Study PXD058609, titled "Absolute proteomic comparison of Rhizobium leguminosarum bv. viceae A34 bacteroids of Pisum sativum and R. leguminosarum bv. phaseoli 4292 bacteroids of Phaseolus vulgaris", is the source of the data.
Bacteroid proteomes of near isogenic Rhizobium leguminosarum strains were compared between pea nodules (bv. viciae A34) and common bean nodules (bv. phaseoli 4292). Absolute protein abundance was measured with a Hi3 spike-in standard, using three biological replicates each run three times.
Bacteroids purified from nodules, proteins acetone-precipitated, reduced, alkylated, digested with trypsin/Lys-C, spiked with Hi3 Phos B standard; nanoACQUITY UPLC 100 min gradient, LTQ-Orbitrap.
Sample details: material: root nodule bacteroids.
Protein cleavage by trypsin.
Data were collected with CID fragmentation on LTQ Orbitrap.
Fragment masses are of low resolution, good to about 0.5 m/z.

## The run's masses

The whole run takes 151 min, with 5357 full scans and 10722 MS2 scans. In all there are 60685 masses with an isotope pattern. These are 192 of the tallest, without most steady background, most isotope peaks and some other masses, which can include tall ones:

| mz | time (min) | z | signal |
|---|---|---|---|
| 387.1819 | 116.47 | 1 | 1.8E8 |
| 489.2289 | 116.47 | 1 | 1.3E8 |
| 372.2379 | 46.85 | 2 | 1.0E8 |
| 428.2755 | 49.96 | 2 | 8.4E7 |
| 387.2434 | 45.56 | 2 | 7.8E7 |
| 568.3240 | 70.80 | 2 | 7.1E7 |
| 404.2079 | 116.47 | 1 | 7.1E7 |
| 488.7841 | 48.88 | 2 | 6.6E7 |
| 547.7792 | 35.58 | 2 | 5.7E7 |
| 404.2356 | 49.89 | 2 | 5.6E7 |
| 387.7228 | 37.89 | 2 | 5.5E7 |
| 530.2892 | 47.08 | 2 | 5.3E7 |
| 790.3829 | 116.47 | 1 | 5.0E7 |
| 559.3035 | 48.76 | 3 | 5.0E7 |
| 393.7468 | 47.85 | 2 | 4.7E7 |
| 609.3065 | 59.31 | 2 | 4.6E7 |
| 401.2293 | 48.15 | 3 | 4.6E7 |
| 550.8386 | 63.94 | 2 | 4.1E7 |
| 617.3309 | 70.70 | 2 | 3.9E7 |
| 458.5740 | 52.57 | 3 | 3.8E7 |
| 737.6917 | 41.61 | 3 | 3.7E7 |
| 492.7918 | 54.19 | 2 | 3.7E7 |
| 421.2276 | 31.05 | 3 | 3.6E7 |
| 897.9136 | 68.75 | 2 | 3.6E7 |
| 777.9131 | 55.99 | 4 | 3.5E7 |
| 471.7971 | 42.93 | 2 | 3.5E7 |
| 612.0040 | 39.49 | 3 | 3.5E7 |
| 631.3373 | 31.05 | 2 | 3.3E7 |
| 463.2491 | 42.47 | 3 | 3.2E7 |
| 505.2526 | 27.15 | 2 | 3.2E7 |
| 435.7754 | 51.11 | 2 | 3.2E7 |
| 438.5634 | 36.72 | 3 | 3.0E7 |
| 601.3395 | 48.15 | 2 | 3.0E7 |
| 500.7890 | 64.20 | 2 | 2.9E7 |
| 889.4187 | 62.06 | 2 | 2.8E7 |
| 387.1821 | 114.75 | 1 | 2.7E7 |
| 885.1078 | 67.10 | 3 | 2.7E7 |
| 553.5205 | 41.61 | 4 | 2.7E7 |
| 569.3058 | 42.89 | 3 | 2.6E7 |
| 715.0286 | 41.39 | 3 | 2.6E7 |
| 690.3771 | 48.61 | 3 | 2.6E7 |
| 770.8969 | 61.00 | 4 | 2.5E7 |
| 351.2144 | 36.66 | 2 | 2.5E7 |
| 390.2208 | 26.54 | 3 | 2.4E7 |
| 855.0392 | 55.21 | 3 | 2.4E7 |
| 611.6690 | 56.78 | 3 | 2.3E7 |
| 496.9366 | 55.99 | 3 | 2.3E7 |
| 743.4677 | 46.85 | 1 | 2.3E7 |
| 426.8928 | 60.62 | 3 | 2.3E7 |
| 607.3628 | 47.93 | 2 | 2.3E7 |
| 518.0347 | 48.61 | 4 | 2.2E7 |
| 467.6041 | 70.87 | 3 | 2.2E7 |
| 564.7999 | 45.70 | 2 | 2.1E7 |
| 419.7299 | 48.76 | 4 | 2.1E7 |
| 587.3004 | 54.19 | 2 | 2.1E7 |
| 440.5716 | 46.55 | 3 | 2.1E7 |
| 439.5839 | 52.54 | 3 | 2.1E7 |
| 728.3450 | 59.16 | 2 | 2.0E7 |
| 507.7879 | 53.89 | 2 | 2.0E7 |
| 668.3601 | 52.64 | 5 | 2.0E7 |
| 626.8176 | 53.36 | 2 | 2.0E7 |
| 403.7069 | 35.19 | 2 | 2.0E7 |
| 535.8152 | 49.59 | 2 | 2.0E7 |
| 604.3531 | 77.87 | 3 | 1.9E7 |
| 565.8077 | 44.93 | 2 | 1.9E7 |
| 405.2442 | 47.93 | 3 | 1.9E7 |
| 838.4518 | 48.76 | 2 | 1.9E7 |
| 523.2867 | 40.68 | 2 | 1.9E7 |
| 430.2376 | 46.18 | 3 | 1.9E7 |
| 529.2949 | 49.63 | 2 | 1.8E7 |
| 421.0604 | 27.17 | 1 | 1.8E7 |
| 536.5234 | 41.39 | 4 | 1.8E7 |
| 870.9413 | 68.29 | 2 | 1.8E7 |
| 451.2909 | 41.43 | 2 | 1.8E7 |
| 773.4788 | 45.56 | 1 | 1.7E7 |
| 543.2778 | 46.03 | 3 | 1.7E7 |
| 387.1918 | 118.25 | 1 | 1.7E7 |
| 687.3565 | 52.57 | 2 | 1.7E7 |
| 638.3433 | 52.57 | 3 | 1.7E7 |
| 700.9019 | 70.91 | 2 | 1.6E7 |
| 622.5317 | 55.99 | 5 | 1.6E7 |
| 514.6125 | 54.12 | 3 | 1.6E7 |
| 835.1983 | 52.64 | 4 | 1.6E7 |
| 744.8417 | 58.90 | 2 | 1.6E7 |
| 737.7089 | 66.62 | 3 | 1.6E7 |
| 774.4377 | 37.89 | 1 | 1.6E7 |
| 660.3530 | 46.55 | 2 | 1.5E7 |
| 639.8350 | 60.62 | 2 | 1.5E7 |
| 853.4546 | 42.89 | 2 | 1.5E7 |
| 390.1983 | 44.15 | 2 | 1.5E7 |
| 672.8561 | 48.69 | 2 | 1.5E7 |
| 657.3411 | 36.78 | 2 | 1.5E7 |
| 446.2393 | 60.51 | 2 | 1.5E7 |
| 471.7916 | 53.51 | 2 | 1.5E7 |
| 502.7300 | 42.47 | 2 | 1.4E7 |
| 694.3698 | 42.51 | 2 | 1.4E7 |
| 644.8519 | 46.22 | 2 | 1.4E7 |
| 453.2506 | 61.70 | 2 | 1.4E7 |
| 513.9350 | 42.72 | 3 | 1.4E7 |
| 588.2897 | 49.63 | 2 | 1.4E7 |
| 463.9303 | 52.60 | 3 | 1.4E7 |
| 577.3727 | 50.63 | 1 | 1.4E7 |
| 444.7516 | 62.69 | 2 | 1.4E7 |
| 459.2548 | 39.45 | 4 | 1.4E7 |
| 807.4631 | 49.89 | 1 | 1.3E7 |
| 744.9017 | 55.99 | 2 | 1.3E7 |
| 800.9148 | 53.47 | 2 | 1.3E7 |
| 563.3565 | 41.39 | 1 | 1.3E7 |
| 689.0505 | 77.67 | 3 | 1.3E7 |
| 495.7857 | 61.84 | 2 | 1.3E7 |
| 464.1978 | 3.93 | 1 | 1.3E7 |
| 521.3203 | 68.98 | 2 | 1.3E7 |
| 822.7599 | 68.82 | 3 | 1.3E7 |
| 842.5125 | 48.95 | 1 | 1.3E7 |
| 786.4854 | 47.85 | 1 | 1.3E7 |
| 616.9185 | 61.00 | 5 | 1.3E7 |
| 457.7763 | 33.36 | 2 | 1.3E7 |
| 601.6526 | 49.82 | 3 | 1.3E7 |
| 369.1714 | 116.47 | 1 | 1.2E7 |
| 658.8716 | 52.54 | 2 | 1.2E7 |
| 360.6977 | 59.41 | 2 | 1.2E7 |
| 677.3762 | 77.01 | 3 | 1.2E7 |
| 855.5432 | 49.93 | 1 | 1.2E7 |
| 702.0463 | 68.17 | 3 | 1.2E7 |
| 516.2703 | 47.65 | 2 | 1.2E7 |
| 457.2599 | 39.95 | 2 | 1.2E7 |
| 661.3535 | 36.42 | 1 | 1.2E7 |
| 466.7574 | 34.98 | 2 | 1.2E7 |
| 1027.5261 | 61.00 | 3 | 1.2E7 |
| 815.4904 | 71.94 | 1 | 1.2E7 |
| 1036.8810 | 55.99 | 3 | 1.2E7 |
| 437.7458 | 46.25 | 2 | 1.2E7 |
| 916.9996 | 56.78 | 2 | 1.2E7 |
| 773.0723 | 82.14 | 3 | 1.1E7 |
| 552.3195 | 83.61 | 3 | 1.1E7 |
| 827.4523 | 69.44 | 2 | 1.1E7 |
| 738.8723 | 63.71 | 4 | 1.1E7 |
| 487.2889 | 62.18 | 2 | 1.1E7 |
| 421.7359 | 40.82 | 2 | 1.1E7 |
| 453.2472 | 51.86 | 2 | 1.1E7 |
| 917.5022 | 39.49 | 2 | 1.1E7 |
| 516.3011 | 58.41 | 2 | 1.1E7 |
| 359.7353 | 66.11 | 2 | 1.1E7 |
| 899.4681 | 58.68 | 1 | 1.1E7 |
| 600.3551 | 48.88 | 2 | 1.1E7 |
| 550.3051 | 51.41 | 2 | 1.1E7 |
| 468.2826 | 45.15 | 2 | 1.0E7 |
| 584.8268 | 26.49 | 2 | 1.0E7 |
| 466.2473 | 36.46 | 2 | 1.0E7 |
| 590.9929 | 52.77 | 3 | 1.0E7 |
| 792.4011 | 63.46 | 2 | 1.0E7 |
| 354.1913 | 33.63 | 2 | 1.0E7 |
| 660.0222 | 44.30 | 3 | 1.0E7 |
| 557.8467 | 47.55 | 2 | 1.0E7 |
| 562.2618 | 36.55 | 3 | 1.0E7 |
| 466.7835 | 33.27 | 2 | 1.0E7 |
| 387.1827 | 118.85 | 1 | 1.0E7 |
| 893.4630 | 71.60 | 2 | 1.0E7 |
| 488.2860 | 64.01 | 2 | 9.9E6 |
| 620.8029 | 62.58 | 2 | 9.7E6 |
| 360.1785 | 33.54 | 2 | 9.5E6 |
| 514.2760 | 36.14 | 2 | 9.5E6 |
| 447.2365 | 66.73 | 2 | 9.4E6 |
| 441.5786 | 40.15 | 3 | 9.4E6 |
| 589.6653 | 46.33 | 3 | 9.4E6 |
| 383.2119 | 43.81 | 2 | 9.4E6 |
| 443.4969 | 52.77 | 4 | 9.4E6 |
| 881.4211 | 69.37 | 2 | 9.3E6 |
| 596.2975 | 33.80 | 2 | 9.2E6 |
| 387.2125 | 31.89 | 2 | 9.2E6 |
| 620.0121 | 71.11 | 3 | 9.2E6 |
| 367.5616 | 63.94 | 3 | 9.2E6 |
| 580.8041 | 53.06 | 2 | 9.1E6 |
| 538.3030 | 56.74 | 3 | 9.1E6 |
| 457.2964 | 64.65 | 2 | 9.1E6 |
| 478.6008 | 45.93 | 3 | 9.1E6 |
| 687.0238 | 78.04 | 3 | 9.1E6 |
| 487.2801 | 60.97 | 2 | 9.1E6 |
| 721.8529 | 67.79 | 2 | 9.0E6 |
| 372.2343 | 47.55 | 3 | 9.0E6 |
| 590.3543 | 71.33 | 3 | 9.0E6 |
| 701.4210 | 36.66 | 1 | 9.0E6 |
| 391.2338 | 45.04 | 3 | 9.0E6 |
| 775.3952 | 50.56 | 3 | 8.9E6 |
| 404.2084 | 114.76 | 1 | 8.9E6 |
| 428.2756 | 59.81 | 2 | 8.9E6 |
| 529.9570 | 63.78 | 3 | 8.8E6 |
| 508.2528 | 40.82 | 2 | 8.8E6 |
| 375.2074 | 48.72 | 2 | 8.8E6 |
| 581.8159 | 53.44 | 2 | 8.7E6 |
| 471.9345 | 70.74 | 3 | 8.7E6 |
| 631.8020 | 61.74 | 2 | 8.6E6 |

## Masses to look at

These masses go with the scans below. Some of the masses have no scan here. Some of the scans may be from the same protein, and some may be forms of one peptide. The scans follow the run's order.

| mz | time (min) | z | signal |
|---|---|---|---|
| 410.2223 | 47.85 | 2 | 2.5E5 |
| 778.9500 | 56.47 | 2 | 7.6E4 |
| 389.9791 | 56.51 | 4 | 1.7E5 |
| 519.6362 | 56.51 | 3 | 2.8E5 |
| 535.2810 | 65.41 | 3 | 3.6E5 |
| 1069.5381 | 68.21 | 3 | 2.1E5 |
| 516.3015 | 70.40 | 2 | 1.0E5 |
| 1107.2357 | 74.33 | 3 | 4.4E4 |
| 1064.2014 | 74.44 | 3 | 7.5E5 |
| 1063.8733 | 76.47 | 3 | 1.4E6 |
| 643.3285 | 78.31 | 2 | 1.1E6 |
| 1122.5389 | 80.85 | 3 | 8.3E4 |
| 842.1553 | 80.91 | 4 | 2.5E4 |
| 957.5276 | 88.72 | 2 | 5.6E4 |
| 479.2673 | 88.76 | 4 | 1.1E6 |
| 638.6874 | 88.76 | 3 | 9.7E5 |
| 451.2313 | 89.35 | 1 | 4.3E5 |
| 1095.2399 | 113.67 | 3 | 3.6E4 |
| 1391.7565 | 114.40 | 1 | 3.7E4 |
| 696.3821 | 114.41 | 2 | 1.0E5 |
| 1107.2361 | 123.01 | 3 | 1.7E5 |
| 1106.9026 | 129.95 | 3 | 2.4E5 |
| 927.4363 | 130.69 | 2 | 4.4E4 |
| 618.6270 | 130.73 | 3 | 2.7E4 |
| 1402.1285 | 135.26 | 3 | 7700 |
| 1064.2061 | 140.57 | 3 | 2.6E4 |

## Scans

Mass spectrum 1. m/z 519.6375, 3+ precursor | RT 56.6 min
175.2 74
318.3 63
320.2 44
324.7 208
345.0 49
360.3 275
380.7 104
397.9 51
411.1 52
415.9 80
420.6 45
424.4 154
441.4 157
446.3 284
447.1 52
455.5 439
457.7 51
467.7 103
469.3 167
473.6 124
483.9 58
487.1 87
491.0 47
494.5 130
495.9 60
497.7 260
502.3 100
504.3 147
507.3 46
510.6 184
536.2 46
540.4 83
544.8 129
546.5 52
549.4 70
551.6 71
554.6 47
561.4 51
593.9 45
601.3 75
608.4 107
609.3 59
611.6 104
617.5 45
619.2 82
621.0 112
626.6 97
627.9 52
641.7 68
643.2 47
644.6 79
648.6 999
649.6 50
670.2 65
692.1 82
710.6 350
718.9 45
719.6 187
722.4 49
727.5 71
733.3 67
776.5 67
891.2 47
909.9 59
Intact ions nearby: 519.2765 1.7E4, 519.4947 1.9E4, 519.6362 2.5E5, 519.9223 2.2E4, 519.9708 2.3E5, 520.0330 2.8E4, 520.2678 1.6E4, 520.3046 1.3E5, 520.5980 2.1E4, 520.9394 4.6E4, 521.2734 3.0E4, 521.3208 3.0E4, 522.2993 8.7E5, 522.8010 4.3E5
Assignment: GGLKIAAVKAPGFGDR [99%]
From: Chaperonin GroEL (groEL, P34939) (or a close relative)
Fragment ions: 175.2 -> y1 | 494.5 -> y4 | 551.6 -> y5 | 648.6 -> y6 | 719.6 -> y7 | 360.3 -> y7^2 | 424.4 -> y8^2 | 544.8 -> y11^2 | 469.3 -> b5 | 540.4 -> b6 | 611.6 -> b7 | 710.6 -> b8 | 909.9 -> b10 | 455.5 -> b10^2 | 692.1 -> b15^2 | 649.6 -> y6+i

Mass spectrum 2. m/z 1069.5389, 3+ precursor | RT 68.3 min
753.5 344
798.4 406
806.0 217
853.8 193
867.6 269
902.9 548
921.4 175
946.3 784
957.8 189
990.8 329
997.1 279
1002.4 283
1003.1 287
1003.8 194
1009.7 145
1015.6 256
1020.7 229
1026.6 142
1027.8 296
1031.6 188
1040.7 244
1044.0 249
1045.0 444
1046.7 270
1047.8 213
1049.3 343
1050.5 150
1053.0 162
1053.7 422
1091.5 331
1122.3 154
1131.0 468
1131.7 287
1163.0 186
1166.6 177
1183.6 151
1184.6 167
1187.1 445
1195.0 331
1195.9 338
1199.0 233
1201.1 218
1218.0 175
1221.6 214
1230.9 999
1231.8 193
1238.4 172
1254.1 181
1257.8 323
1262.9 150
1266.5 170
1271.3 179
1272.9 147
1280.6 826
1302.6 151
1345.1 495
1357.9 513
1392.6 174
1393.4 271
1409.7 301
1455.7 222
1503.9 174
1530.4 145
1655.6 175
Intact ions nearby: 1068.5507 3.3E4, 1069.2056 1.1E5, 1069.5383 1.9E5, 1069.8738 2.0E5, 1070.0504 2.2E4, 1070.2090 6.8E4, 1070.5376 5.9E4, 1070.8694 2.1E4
Assignment: ISTSEEVAQVGTISAN[Deamidated]GDKQVGLDIAEAM[Oxidation]QK [85%] or ISTSEEVAQVGTISANGDKQ[Deamidated]VGLDIAEAM[Oxidation]QK [10%]
Too few site-determining ions to place the modification firmly.
From: Chaperonin GroEL (groEL, P34939)
Fragment ions for the first candidate: 921.4 -> y8 | 1091.5 -> y10 | 867.6 -> y16^2 | 902.9 -> y17^2 | 946.3 -> y18^2 | 1053.7 -> y20^2 | 1131.7 -> y22^2 | 1195.9 -> y23^2 | 1230.9 -> y24^2 | 1280.6 -> y25^2 | 1345.1 -> y26^2 | 1409.7 -> y27^2 | 1503.9 -> y29^2 | 1201.1 -> b24^2 | 1257.8 -> b25^2 | 1357.9 -> b27^2 | 1393.4 -> b28^2 | 1026.6 -> b10-18 | 1184.6 -> b12-18 | 1455.7 -> b15-18 | 1003.1 -> y19^2 or y29^3

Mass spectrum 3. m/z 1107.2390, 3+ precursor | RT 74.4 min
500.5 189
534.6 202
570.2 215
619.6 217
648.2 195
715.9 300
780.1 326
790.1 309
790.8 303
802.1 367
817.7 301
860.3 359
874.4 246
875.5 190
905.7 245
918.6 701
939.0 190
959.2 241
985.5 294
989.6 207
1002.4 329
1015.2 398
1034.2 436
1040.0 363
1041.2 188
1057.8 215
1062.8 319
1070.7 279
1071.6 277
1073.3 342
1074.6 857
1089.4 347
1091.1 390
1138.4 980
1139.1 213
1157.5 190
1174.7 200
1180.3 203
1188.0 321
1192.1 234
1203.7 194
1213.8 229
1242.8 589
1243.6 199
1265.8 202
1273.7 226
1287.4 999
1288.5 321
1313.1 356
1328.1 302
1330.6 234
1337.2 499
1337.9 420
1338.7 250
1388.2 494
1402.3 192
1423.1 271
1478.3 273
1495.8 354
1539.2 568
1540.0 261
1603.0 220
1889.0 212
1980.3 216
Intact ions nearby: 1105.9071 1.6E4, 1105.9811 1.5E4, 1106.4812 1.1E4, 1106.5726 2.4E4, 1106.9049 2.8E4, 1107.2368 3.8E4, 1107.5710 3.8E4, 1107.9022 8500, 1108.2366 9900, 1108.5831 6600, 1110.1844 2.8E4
Assignment: KISTSEEVAQVGTISAN[Deamidated]GDKQVGLDIAEAMQK selected as M+1 [80%] or KISTSEEVAQ[Deamidated]VGTISANGDKQVGLDIAEAMQK selected as M+1 [5%]
From: Chaperonin GroEL (groEL, P34939)
Fragment ions for the first candidate: 790.1 -> y7 | 1174.7 -> y11 | 1603.0 -> y15 | 1188.0 -> y23^2 | 1337.2 -> y26^2 | 1495.8 -> y29^2 | 1539.2 -> y30^2 | 874.4 -> b8 | 1330.6 -> b13 | 1889.0 -> b19 | 1073.3 -> b21^2 | 1157.5 -> y11-17 | 715.9 -> y13^2 or b21^3

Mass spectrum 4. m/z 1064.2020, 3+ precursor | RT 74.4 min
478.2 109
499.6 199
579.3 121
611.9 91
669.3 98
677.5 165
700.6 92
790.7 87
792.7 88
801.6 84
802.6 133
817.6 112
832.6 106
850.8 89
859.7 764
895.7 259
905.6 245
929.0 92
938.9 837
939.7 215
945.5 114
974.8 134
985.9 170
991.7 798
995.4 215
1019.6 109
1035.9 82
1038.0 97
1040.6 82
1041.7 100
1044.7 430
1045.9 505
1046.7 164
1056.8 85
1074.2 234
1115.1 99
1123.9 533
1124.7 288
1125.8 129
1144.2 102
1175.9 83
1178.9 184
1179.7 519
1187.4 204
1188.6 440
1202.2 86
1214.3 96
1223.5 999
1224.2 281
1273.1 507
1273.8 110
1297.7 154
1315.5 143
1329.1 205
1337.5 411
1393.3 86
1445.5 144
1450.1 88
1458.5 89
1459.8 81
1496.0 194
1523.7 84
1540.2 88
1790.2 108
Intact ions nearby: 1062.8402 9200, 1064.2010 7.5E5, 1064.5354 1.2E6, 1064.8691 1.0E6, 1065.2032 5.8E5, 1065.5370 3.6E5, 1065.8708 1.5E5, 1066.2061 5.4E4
Assignment: ISTSEEVAQVGTISAN[Deamidated]GDKQVGLDIAEAMQK [50%] or ISTSEEVAQVGTISANGDKQ[Deamidated]VGLDIAEAMQK [10%]
Too few site-determining ions to place the modification firmly.
From: Chaperonin GroEL (groEL, P34939), if the peptide is right
Fragment ions for the first candidate: 677.5 -> y6 | 790.7 -> y7 | 905.6 -> y8 | 859.7 -> y16^2 | 938.9 -> y18^2 | 995.4 -> y19^2 | 1045.9 -> y20^2 | 1074.2 -> y21^2 | 1123.9 -> y22^2 | 1223.5 -> y24^2 | 1273.1 -> y25^2 | 1337.5 -> y26^2 | 1445.5 -> y28^2 | 1496.0 -> y29^2 | 817.6 -> b8 | 945.5 -> b9 | 1044.7 -> b10 | 1178.9 -> y23-18^2 | 1297.7 -> b13-18

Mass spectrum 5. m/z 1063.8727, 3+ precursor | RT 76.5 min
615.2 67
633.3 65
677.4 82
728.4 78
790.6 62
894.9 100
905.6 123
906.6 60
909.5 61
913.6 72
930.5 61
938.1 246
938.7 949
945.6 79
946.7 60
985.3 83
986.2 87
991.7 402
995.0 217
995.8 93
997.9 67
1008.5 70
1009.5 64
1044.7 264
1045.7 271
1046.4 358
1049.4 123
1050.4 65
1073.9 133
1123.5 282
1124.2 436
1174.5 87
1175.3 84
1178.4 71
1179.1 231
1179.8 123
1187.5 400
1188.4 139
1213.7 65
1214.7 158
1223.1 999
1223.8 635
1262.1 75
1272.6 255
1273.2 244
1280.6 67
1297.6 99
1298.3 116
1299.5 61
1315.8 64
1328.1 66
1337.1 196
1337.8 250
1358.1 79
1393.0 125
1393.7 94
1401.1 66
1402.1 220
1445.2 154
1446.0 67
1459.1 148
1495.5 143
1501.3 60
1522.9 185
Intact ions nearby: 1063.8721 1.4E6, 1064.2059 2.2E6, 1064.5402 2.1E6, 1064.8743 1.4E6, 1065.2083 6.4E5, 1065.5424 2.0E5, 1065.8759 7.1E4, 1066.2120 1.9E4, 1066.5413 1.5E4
Against scan 2, this peptide measures about 17.00 Da lighter. The peaks in common include scan 2's b28^2. Shifted by that mass, divided by the ion's charge: scan 2's y18^2 to 938.1, y22^2 to 1123.5, y23^2 to 1187.5, y25^2 to 1272.6, y27^2 to 1401.1.
Assignment: ISTSEEVAQVGTISANGDKQVGLDIAEAMQK [99%]
From: Chaperonin GroEL (groEL, P34939)
Fragment ions: 677.4 -> y6 | 790.6 -> y7 | 905.6 -> y8 | 1174.5 -> y11 | 894.9 -> y17^2 | 938.1 -> y18^2 | 995.0 -> y19^2 | 1073.9 -> y21^2 | 1123.5 -> y22^2 | 1187.5 -> y23^2 | 1223.1 -> y24^2 | 1272.6 -> y25^2 | 1337.1 -> y26^2 | 1401.1 -> y27^2 | 1445.2 -> y28^2 | 1495.5 -> y29^2 | 945.6 -> b9 | 1315.8 -> b13 | 1008.5 -> b20^2 | 1393.0 -> b28^2 | 1213.7 -> y24-18^2 | 1297.6 -> b13-18 | 906.6 -> y8+i | 946.7 -> b9+i

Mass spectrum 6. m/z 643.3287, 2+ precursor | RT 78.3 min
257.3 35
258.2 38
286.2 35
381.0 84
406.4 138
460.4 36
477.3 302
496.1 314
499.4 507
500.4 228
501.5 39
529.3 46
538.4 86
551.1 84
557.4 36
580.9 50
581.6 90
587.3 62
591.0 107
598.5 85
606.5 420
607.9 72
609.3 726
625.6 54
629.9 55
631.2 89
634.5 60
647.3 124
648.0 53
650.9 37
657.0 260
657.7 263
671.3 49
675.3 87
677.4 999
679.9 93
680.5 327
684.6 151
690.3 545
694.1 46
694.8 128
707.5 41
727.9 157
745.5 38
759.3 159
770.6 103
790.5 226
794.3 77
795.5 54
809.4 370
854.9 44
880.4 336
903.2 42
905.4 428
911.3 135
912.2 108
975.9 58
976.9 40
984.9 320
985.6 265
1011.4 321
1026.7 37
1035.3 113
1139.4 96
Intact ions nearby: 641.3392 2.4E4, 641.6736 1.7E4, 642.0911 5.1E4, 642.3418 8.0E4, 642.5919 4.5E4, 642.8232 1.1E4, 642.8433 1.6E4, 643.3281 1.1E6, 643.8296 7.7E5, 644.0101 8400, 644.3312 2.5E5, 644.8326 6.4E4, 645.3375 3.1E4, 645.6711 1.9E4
Compared with scan 5, the neutral mass is about 1903.95 Da lighter. Shared peaks include that scan's y6, y7 and y8.
Assignment: [Gln->pyro-Glu]-QVGLDIAEAMQK [99%]
From: Chaperonin GroEL (groEL, P34939)
Fragment ions: 406.4 -> y3 | 477.3 -> y4 | 606.5 -> y5 | 677.4 -> y6 | 790.5 -> y7 | 905.4 -> y8 | 538.4 -> y10^2 | 381.0 -> b4 | 496.1 -> b5 | 609.3 -> b6 | 680.5 -> b7 | 809.4 -> b8 | 880.4 -> b9 | 1011.4 -> b10 | 1139.4 -> b11 | 257.3 -> y2-18 | 258.2 -> y2-17 | 460.4 -> y4-17 | 634.5 -> p-18^2

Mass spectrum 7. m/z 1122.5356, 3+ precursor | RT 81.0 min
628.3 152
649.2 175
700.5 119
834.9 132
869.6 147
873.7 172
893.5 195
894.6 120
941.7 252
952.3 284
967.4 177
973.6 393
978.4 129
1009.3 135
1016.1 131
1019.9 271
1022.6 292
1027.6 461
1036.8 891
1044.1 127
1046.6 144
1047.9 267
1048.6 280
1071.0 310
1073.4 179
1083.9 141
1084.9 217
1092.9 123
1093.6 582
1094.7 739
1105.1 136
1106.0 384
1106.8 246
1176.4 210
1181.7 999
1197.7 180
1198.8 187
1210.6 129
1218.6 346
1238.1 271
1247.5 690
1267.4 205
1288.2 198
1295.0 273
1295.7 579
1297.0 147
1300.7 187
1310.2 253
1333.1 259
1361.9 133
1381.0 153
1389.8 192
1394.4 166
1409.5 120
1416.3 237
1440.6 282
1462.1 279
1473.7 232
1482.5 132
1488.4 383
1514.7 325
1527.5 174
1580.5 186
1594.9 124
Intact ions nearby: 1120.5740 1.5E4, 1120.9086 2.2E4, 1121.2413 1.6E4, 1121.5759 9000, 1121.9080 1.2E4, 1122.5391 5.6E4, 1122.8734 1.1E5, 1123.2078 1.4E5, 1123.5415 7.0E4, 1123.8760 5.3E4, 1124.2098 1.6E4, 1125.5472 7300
Assignment: TAETELEVVEGM[Oxidation]QFDRGYLSPYFVTNPEK [90%]
From: Chaperonin GroEL (groEL, P34939)
Fragment ions: 1094.7 -> y9 | 1181.7 -> y10 | 1514.7 -> y13 | 893.5 -> y15^2 | 967.4 -> y16^2 | 1197.7 -> y20^2 | 1247.5 -> y21^2 | 1297.0 -> y22^2 | 1482.5 -> y25^2 | 873.7 -> b8 | 1036.8 -> b18^2 | 1389.8 -> b24^2 | 1440.6 -> b25^2 | 1027.6 -> b18-18^2 | 1488.4 -> b26-18^2

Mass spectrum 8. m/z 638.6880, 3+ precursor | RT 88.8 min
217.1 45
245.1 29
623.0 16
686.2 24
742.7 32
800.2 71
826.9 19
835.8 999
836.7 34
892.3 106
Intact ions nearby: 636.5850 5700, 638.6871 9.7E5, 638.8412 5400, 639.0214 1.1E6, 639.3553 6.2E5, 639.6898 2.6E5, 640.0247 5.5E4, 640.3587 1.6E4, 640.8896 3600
Assignment: MIADLEDVFILLHEKK [90%]
From: Chaperonin GroEL (groEL, P34939)
Fragment ions: 686.2 -> y11^2 | 742.7 -> y12^2 | 800.2 -> y13^2 | 835.8 -> y14^2 | 892.3 -> y15^2 | 245.1 -> b2 | 217.1 -> a2

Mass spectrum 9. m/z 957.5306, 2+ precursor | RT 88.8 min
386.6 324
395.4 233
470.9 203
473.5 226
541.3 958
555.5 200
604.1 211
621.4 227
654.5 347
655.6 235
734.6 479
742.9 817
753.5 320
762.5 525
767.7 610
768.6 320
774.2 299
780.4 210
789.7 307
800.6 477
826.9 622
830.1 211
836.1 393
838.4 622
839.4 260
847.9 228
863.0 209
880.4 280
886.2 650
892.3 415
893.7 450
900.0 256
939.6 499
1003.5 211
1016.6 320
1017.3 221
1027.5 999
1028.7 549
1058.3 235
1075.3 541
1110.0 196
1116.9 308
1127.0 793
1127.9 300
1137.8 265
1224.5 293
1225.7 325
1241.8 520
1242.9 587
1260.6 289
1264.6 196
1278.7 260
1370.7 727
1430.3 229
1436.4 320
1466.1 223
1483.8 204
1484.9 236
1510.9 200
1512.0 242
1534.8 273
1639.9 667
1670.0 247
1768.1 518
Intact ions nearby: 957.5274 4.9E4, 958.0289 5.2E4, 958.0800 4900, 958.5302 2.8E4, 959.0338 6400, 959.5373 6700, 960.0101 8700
Assignment: MIADLEDVFILLHEKK [99%]
From: Chaperonin GroEL (groEL, P34939)
Fragment ions: 541.3 -> y4 | 654.5 -> y5 | 767.7 -> y6 | 880.4 -> y7 | 1027.5 -> y8 | 1127.0 -> y9 | 1241.8 -> y10 | 621.4 -> y10^2 | 1370.7 -> y11 | 1483.8 -> y12 | 742.9 -> y12^2 | 1670.0 -> y14 | 892.3 -> y15^2 | 1260.6 -> b11 | 1510.9 -> b13 | 1639.9 -> b14 | 1768.1 -> b15 | 1016.6 -> b9-18 | 768.6 -> y6+i | 1127.9 -> y9+i | 1484.9 -> y12+i

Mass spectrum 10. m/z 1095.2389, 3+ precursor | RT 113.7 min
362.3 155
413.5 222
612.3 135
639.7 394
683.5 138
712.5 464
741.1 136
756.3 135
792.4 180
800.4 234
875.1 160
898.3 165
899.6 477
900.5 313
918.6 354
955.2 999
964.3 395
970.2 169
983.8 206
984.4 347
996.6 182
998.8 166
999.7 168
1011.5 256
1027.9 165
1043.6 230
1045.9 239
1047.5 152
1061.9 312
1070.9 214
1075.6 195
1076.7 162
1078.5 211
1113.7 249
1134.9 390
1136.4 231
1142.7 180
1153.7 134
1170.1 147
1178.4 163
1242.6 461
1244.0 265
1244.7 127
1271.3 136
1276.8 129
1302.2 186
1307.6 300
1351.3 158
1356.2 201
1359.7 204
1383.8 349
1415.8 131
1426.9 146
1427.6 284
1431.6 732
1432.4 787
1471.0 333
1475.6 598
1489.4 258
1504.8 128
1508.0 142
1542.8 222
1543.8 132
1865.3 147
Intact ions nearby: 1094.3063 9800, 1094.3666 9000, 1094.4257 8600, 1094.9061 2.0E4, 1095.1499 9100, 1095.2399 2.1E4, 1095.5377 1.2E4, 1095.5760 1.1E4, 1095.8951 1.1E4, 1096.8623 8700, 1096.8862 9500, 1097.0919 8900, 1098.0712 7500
Assignment: GYLSPYFVTNPEKMIADLEDVFILLHEK selected as M+2 [70%] or GYLSPYFVTN[Deamidated]PEKMIADLEDVFILLHEK selected as M+1 [15%]
A deamidated peptide is hard to tell from a heavier isotope of the unmodified one.
From: Chaperonin GroEL (groEL, P34939)
Fragment ions for the first candidate: 413.5 -> y3 | 639.7 -> y5 | 899.6 -> y7 | 998.8 -> y8 | 1113.7 -> y9 | 1242.6 -> y10 | 1471.0 -> y12 | 1070.9 -> y18^2 | 1178.4 -> y20^2 | 1431.6 -> y24^2 | 983.8 -> y25^3 | 964.3 -> b17^2 | 800.4 -> a7 | 1142.7 -> b10 or b20^2 | 900.5 -> y7+i

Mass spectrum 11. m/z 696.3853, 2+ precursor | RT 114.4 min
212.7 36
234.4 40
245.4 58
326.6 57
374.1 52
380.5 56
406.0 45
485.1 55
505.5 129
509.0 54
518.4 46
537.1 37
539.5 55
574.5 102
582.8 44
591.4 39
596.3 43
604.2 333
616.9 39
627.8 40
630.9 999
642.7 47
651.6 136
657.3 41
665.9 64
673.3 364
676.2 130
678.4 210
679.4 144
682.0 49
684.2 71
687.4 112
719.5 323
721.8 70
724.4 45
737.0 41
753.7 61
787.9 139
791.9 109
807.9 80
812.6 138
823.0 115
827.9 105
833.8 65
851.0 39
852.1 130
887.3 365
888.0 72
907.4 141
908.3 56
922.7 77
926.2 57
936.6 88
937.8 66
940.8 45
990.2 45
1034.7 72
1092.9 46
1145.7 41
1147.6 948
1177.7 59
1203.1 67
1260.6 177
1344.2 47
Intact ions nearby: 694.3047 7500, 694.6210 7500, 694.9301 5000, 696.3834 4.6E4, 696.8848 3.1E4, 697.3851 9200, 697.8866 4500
Against scan 9, the neutral mass is about 522.29 Da lighter. Moved by the same mass: scan 9's y8 to 505.5 (y4 here), y9 to 604.2 (y5 here), y10 to 719.5 (y6 here), y14 to 1147.6 (y10 here).
Assignment: MIADLEDVFILL [85%] or IMADLEDVFILL [10%]
These differ by one swap of neighbours.
From: Chaperonin GroEL (groEL, P34939)
Fragment ions for the first candidate: 505.5 -> y4 | 604.2 -> y5 | 719.5 -> y6 | 1147.6 -> y10 | 673.3 -> b6 | 887.3 -> b8 | 1260.6 -> b11 or y11 | 687.4 -> p-18^2

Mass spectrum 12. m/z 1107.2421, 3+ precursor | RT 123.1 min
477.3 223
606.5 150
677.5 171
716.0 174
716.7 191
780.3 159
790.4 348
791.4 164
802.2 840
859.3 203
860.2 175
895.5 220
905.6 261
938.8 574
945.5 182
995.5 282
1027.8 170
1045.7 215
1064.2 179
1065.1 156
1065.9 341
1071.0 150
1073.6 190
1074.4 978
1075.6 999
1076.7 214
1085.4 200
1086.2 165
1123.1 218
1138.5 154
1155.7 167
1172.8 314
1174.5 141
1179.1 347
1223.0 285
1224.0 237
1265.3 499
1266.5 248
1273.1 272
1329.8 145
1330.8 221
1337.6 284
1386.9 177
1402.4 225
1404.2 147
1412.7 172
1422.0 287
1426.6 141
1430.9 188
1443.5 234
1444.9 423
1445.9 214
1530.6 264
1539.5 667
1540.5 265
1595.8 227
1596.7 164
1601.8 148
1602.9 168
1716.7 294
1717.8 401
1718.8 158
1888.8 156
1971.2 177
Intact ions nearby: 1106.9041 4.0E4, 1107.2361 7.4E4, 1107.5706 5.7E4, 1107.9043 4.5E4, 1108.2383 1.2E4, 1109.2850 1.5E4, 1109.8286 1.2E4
Assignment: KISTSEEVAQVGTISAN[Deamidated]GDKQVGLDIAEAMQK selected as M+1 [90%]
From: Chaperonin GroEL (groEL, P34939)
Fragment ions: 477.3 -> y4 | 790.4 -> y7 | 1075.6 -> y10 | 1174.5 -> y11 | 1430.9 -> y13 | 1602.9 -> y15 | 802.2 -> y15^2 | 1717.8 -> y16 | 938.8 -> y18^2 | 995.5 -> y19^2 | 1045.7 -> y20^2 | 1074.4 -> y21^2 | 716.7 -> y21^3 | 1223.0 -> y24^2 | 1273.1 -> y25^2 | 1337.6 -> y26^2 | 1444.9 -> y28^2 | 1539.5 -> y30^2 | 1595.8 -> y31^2 | 945.5 -> b9 | 1172.8 -> b11 | 1330.8 -> b13 | 1601.8 -> b16 | 1716.7 -> b17 | 1888.8 -> b19 | 1265.3 -> b25^2 | 1422.0 -> b28^2 | 1426.6 -> b14-17 | 716.0 -> y13^2 or b21^3 | 859.3 -> b17^2 or y16^2 | 1064.2 -> b21-18^2 or y31^3 | 1412.7 -> y13-18 or b28-18^2 | 791.4 -> y7+i | 1076.7 -> y10+i | 1718.8 -> y16+i

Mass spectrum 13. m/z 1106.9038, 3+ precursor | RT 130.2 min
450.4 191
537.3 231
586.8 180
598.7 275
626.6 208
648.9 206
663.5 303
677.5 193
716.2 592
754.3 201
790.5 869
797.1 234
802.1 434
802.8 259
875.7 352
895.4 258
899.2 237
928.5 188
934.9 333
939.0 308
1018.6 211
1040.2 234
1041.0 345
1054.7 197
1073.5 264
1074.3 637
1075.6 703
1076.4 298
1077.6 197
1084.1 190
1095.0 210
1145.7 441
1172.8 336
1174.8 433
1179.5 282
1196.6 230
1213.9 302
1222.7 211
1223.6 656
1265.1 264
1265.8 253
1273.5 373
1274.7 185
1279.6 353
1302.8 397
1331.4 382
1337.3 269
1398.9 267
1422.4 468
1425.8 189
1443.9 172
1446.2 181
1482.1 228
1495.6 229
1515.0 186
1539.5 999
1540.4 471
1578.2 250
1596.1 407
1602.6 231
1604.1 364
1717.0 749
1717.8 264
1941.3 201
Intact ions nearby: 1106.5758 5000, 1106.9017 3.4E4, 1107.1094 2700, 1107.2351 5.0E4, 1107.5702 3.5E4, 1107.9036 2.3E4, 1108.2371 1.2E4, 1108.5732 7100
Against scan 5, the neutral mass is about 129.09 Da heavier. The peaks in common include that scan's y6, y7, y11, y17^2, y21^2 and y26^2.
Assignment: KISTSEEVAQVGTISAN[Deamidated]GDKQVGLDIAEAMQK [95%]
From: Chaperonin GroEL (groEL, P34939)
Fragment ions: 677.5 -> y6 | 790.5 -> y7 | 1018.6 -> y9 | 1075.6 -> y10 | 1174.8 -> y11 | 1302.8 -> y12 | 895.4 -> y17^2 | 1074.3 -> y21^2 | 1337.3 -> y26^2 | 934.9 -> y27^3 | 1539.5 -> y30^2 | 1596.1 -> y31^2 | 537.3 -> b10^2 | 1172.8 -> b11 | 586.8 -> b11^2 | 1443.9 -> b14 | 1717.0 -> b17 | 1265.1 -> b25^2 | 716.2 -> y13^2 or b21^3 | 1076.4 -> y10+i | 1717.8 -> b17+i

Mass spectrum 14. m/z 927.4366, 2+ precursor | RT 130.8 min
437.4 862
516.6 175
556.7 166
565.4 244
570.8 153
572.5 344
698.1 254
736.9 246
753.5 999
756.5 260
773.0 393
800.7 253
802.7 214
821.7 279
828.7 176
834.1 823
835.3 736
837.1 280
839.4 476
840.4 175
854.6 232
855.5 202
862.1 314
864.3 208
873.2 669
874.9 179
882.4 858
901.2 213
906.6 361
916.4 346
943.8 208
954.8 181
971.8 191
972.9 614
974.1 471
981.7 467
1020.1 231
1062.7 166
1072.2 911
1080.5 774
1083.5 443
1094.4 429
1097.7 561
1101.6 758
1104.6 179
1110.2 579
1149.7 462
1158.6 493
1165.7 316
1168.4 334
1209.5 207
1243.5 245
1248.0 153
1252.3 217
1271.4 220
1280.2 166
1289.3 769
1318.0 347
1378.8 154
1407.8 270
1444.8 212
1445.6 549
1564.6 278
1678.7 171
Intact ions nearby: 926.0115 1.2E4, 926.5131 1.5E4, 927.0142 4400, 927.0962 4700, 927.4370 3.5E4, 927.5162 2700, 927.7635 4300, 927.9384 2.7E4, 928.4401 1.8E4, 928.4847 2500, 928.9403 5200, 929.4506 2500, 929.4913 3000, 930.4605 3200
Assignment: TAETELEVVEGMQFDR [99%]
From: Chaperonin GroEL (groEL, P34939) (or a close relative)
Fragment ions: 437.4 -> y3 | 565.4 -> y4 | 753.5 -> y6 | 882.4 -> y7 | 981.7 -> y8 | 1080.5 -> y9 | 1209.5 -> y10 | 1101.6 -> b10 | 1158.6 -> b11 | 1564.6 -> b14 | 864.3 -> y7-18 | 756.5 -> b7-18 | 1083.5 -> b10-18

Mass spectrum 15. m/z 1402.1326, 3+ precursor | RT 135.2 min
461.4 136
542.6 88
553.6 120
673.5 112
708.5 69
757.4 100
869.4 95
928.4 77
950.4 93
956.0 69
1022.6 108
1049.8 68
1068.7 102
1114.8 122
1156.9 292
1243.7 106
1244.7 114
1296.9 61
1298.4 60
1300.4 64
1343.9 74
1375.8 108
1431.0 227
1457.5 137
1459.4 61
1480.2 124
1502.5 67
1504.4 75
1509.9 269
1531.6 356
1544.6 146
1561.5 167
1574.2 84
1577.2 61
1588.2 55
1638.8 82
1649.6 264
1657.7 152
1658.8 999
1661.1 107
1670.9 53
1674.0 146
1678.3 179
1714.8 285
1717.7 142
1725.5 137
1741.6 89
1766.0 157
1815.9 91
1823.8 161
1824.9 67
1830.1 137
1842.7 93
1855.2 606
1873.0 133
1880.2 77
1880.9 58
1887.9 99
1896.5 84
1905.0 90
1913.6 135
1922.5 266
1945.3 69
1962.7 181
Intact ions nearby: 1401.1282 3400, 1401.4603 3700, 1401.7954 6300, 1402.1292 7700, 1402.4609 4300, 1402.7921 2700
Assignment: LSNLQSMLPVLEAVVQ[Deamidated]TGKPLLIVAEDVEGEALATLVVNK selected as M+2 [80%]
From: Chaperonin GroEL (groEL, P34939), if the peptide is right
Fragment ions: 673.5 -> y6 | 928.4 -> y9 | 1114.8 -> y11 | 1243.7 -> y12 | 1657.7 -> y16 | 1658.8 -> y32^2 | 1714.8 -> y33^2 | 1887.9 -> y36^2 | 1296.9 -> y37^3 | 542.6 -> b10^2 | 1431.0 -> b27^2 | 1480.2 -> b28^2 | 1766.0 -> b34^2 | 1873.0 -> b36^2 | 1922.5 -> b37^2 | 1649.6 -> y32-18^2 | 757.4 -> b7-17 | 869.4 -> b8-18 | 1962.7 -> b38-18^2

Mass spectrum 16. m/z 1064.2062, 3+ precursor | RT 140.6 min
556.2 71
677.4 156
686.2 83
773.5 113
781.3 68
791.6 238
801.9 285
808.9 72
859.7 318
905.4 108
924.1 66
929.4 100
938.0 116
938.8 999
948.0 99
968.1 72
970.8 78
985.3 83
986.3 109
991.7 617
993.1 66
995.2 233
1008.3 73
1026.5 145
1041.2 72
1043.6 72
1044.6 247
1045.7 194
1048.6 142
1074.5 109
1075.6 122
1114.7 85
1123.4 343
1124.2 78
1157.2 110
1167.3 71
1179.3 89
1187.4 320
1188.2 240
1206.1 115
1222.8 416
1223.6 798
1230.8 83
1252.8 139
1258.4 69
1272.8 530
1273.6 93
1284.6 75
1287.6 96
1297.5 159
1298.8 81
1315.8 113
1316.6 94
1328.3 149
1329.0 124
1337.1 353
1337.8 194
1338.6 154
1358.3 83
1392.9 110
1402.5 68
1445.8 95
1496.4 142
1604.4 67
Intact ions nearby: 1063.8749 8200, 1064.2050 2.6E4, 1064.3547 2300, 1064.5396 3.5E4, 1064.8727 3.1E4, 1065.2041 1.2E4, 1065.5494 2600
Compared with scan 5, this peptide measures about 1.00 Da heavier. Recurring here: that scan's y6, y8, y19^2, y22^2, y23^2, y24^2, y25^2 and y26^2.
Assignment: ISTSEEVAQVGTISAN[Deamidated]GDKQVGLDIAEAMQK [98%]
From: Chaperonin GroEL (groEL, P34939)
Fragment ions: 677.4 -> y6 | 905.4 -> y8 | 1075.6 -> y10 | 801.9 -> y15^2 | 859.7 -> y16^2 | 938.8 -> y18^2 | 995.2 -> y19^2 | 1123.4 -> y22^2 | 1187.4 -> y23^2 | 1223.6 -> y24^2 | 1272.8 -> y25^2 | 1337.1 -> y26^2 | 1044.6 -> b10 | 1315.8 -> b13 | 1114.7 -> y22-18^2 | 1328.3 -> y26-18^2 | 1026.5 -> b10-18 or y30^3 | 1316.6 -> b13+i

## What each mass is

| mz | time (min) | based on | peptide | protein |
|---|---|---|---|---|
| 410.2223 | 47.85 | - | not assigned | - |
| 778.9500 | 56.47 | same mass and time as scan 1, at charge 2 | GGLKIAAVKAPGFGDR | groEL (or a close relative) |
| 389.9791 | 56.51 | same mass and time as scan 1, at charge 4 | GGLKIAAVKAPGFGDR | groEL (or a close relative) |
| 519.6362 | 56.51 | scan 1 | GGLKIAAVKAPGFGDR | groEL (or a close relative) |
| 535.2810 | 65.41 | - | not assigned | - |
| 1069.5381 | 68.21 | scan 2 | ISTSEEVAQVGTISAN[Deamidated]GDKQVGLDIAEAM[Oxidation]QK (site uncertain) | groEL |
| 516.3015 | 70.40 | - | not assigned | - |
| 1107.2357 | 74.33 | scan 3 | KISTSEEVAQVGTISAN[Deamidated]GDKQVGLDIAEAMQK selected as M+1 (uncertain) | groEL |
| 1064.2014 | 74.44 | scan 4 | ISTSEEVAQVGTISAN[Deamidated]GDKQVGLDIAEAMQK (only a guess) | groEL, if the peptide is right |
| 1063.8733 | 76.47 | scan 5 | ISTSEEVAQVGTISANGDKQVGLDIAEAMQK | groEL |
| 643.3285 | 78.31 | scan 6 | [Gln->pyro-Glu]-QVGLDIAEAMQK | groEL |
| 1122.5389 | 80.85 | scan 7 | TAETELEVVEGM[Oxidation]QFDRGYLSPYFVTNPEK | groEL |
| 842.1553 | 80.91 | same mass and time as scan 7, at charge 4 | TAETELEVVEGM[Oxidation]QFDRGYLSPYFVTNPEK | groEL |
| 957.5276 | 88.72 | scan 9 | MIADLEDVFILLHEKK | groEL |
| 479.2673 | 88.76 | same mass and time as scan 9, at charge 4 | MIADLEDVFILLHEKK | groEL |
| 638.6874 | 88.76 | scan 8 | MIADLEDVFILLHEKK | groEL |
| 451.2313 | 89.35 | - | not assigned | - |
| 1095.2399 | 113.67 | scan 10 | GYLSPYFVTNPEKMIADLEDVFILLHEK selected as M+2 (uncertain) | groEL |
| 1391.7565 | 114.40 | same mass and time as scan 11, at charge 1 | MIADLEDVFILL | groEL |
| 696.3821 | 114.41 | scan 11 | MIADLEDVFILL | groEL |
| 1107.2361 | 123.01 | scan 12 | KISTSEEVAQVGTISAN[Deamidated]GDKQVGLDIAEAMQK selected as M+1 | groEL |
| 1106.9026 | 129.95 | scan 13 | KISTSEEVAQVGTISAN[Deamidated]GDKQVGLDIAEAMQK | groEL |
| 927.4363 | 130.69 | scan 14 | TAETELEVVEGMQFDR | groEL (or a close relative) |
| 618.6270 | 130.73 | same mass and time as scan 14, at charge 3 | TAETELEVVEGMQFDR | groEL (or a close relative) |
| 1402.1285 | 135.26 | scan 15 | LSNLQSMLPVLEAVVQ[Deamidated]TGKPLLIVAEDVEGEALATLVVNK selected as M+2 (uncertain) | groEL, if the peptide is right |
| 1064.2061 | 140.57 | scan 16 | ISTSEEVAQVGTISAN[Deamidated]GDKQVGLDIAEAMQK | groEL |

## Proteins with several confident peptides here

- Scans 1, 2, 3, 5, 6, 7, 8, 9, 10, 11, 12, 13, 14 and 16: 9 peptides of Chaperonin GroEL (groEL, P34939). These scans cover residues 137-168, 182-226 and 269-284 of its 546 residues. 2 of the peptides could also come from a close relative. Scans 4 and 15 may belong here too.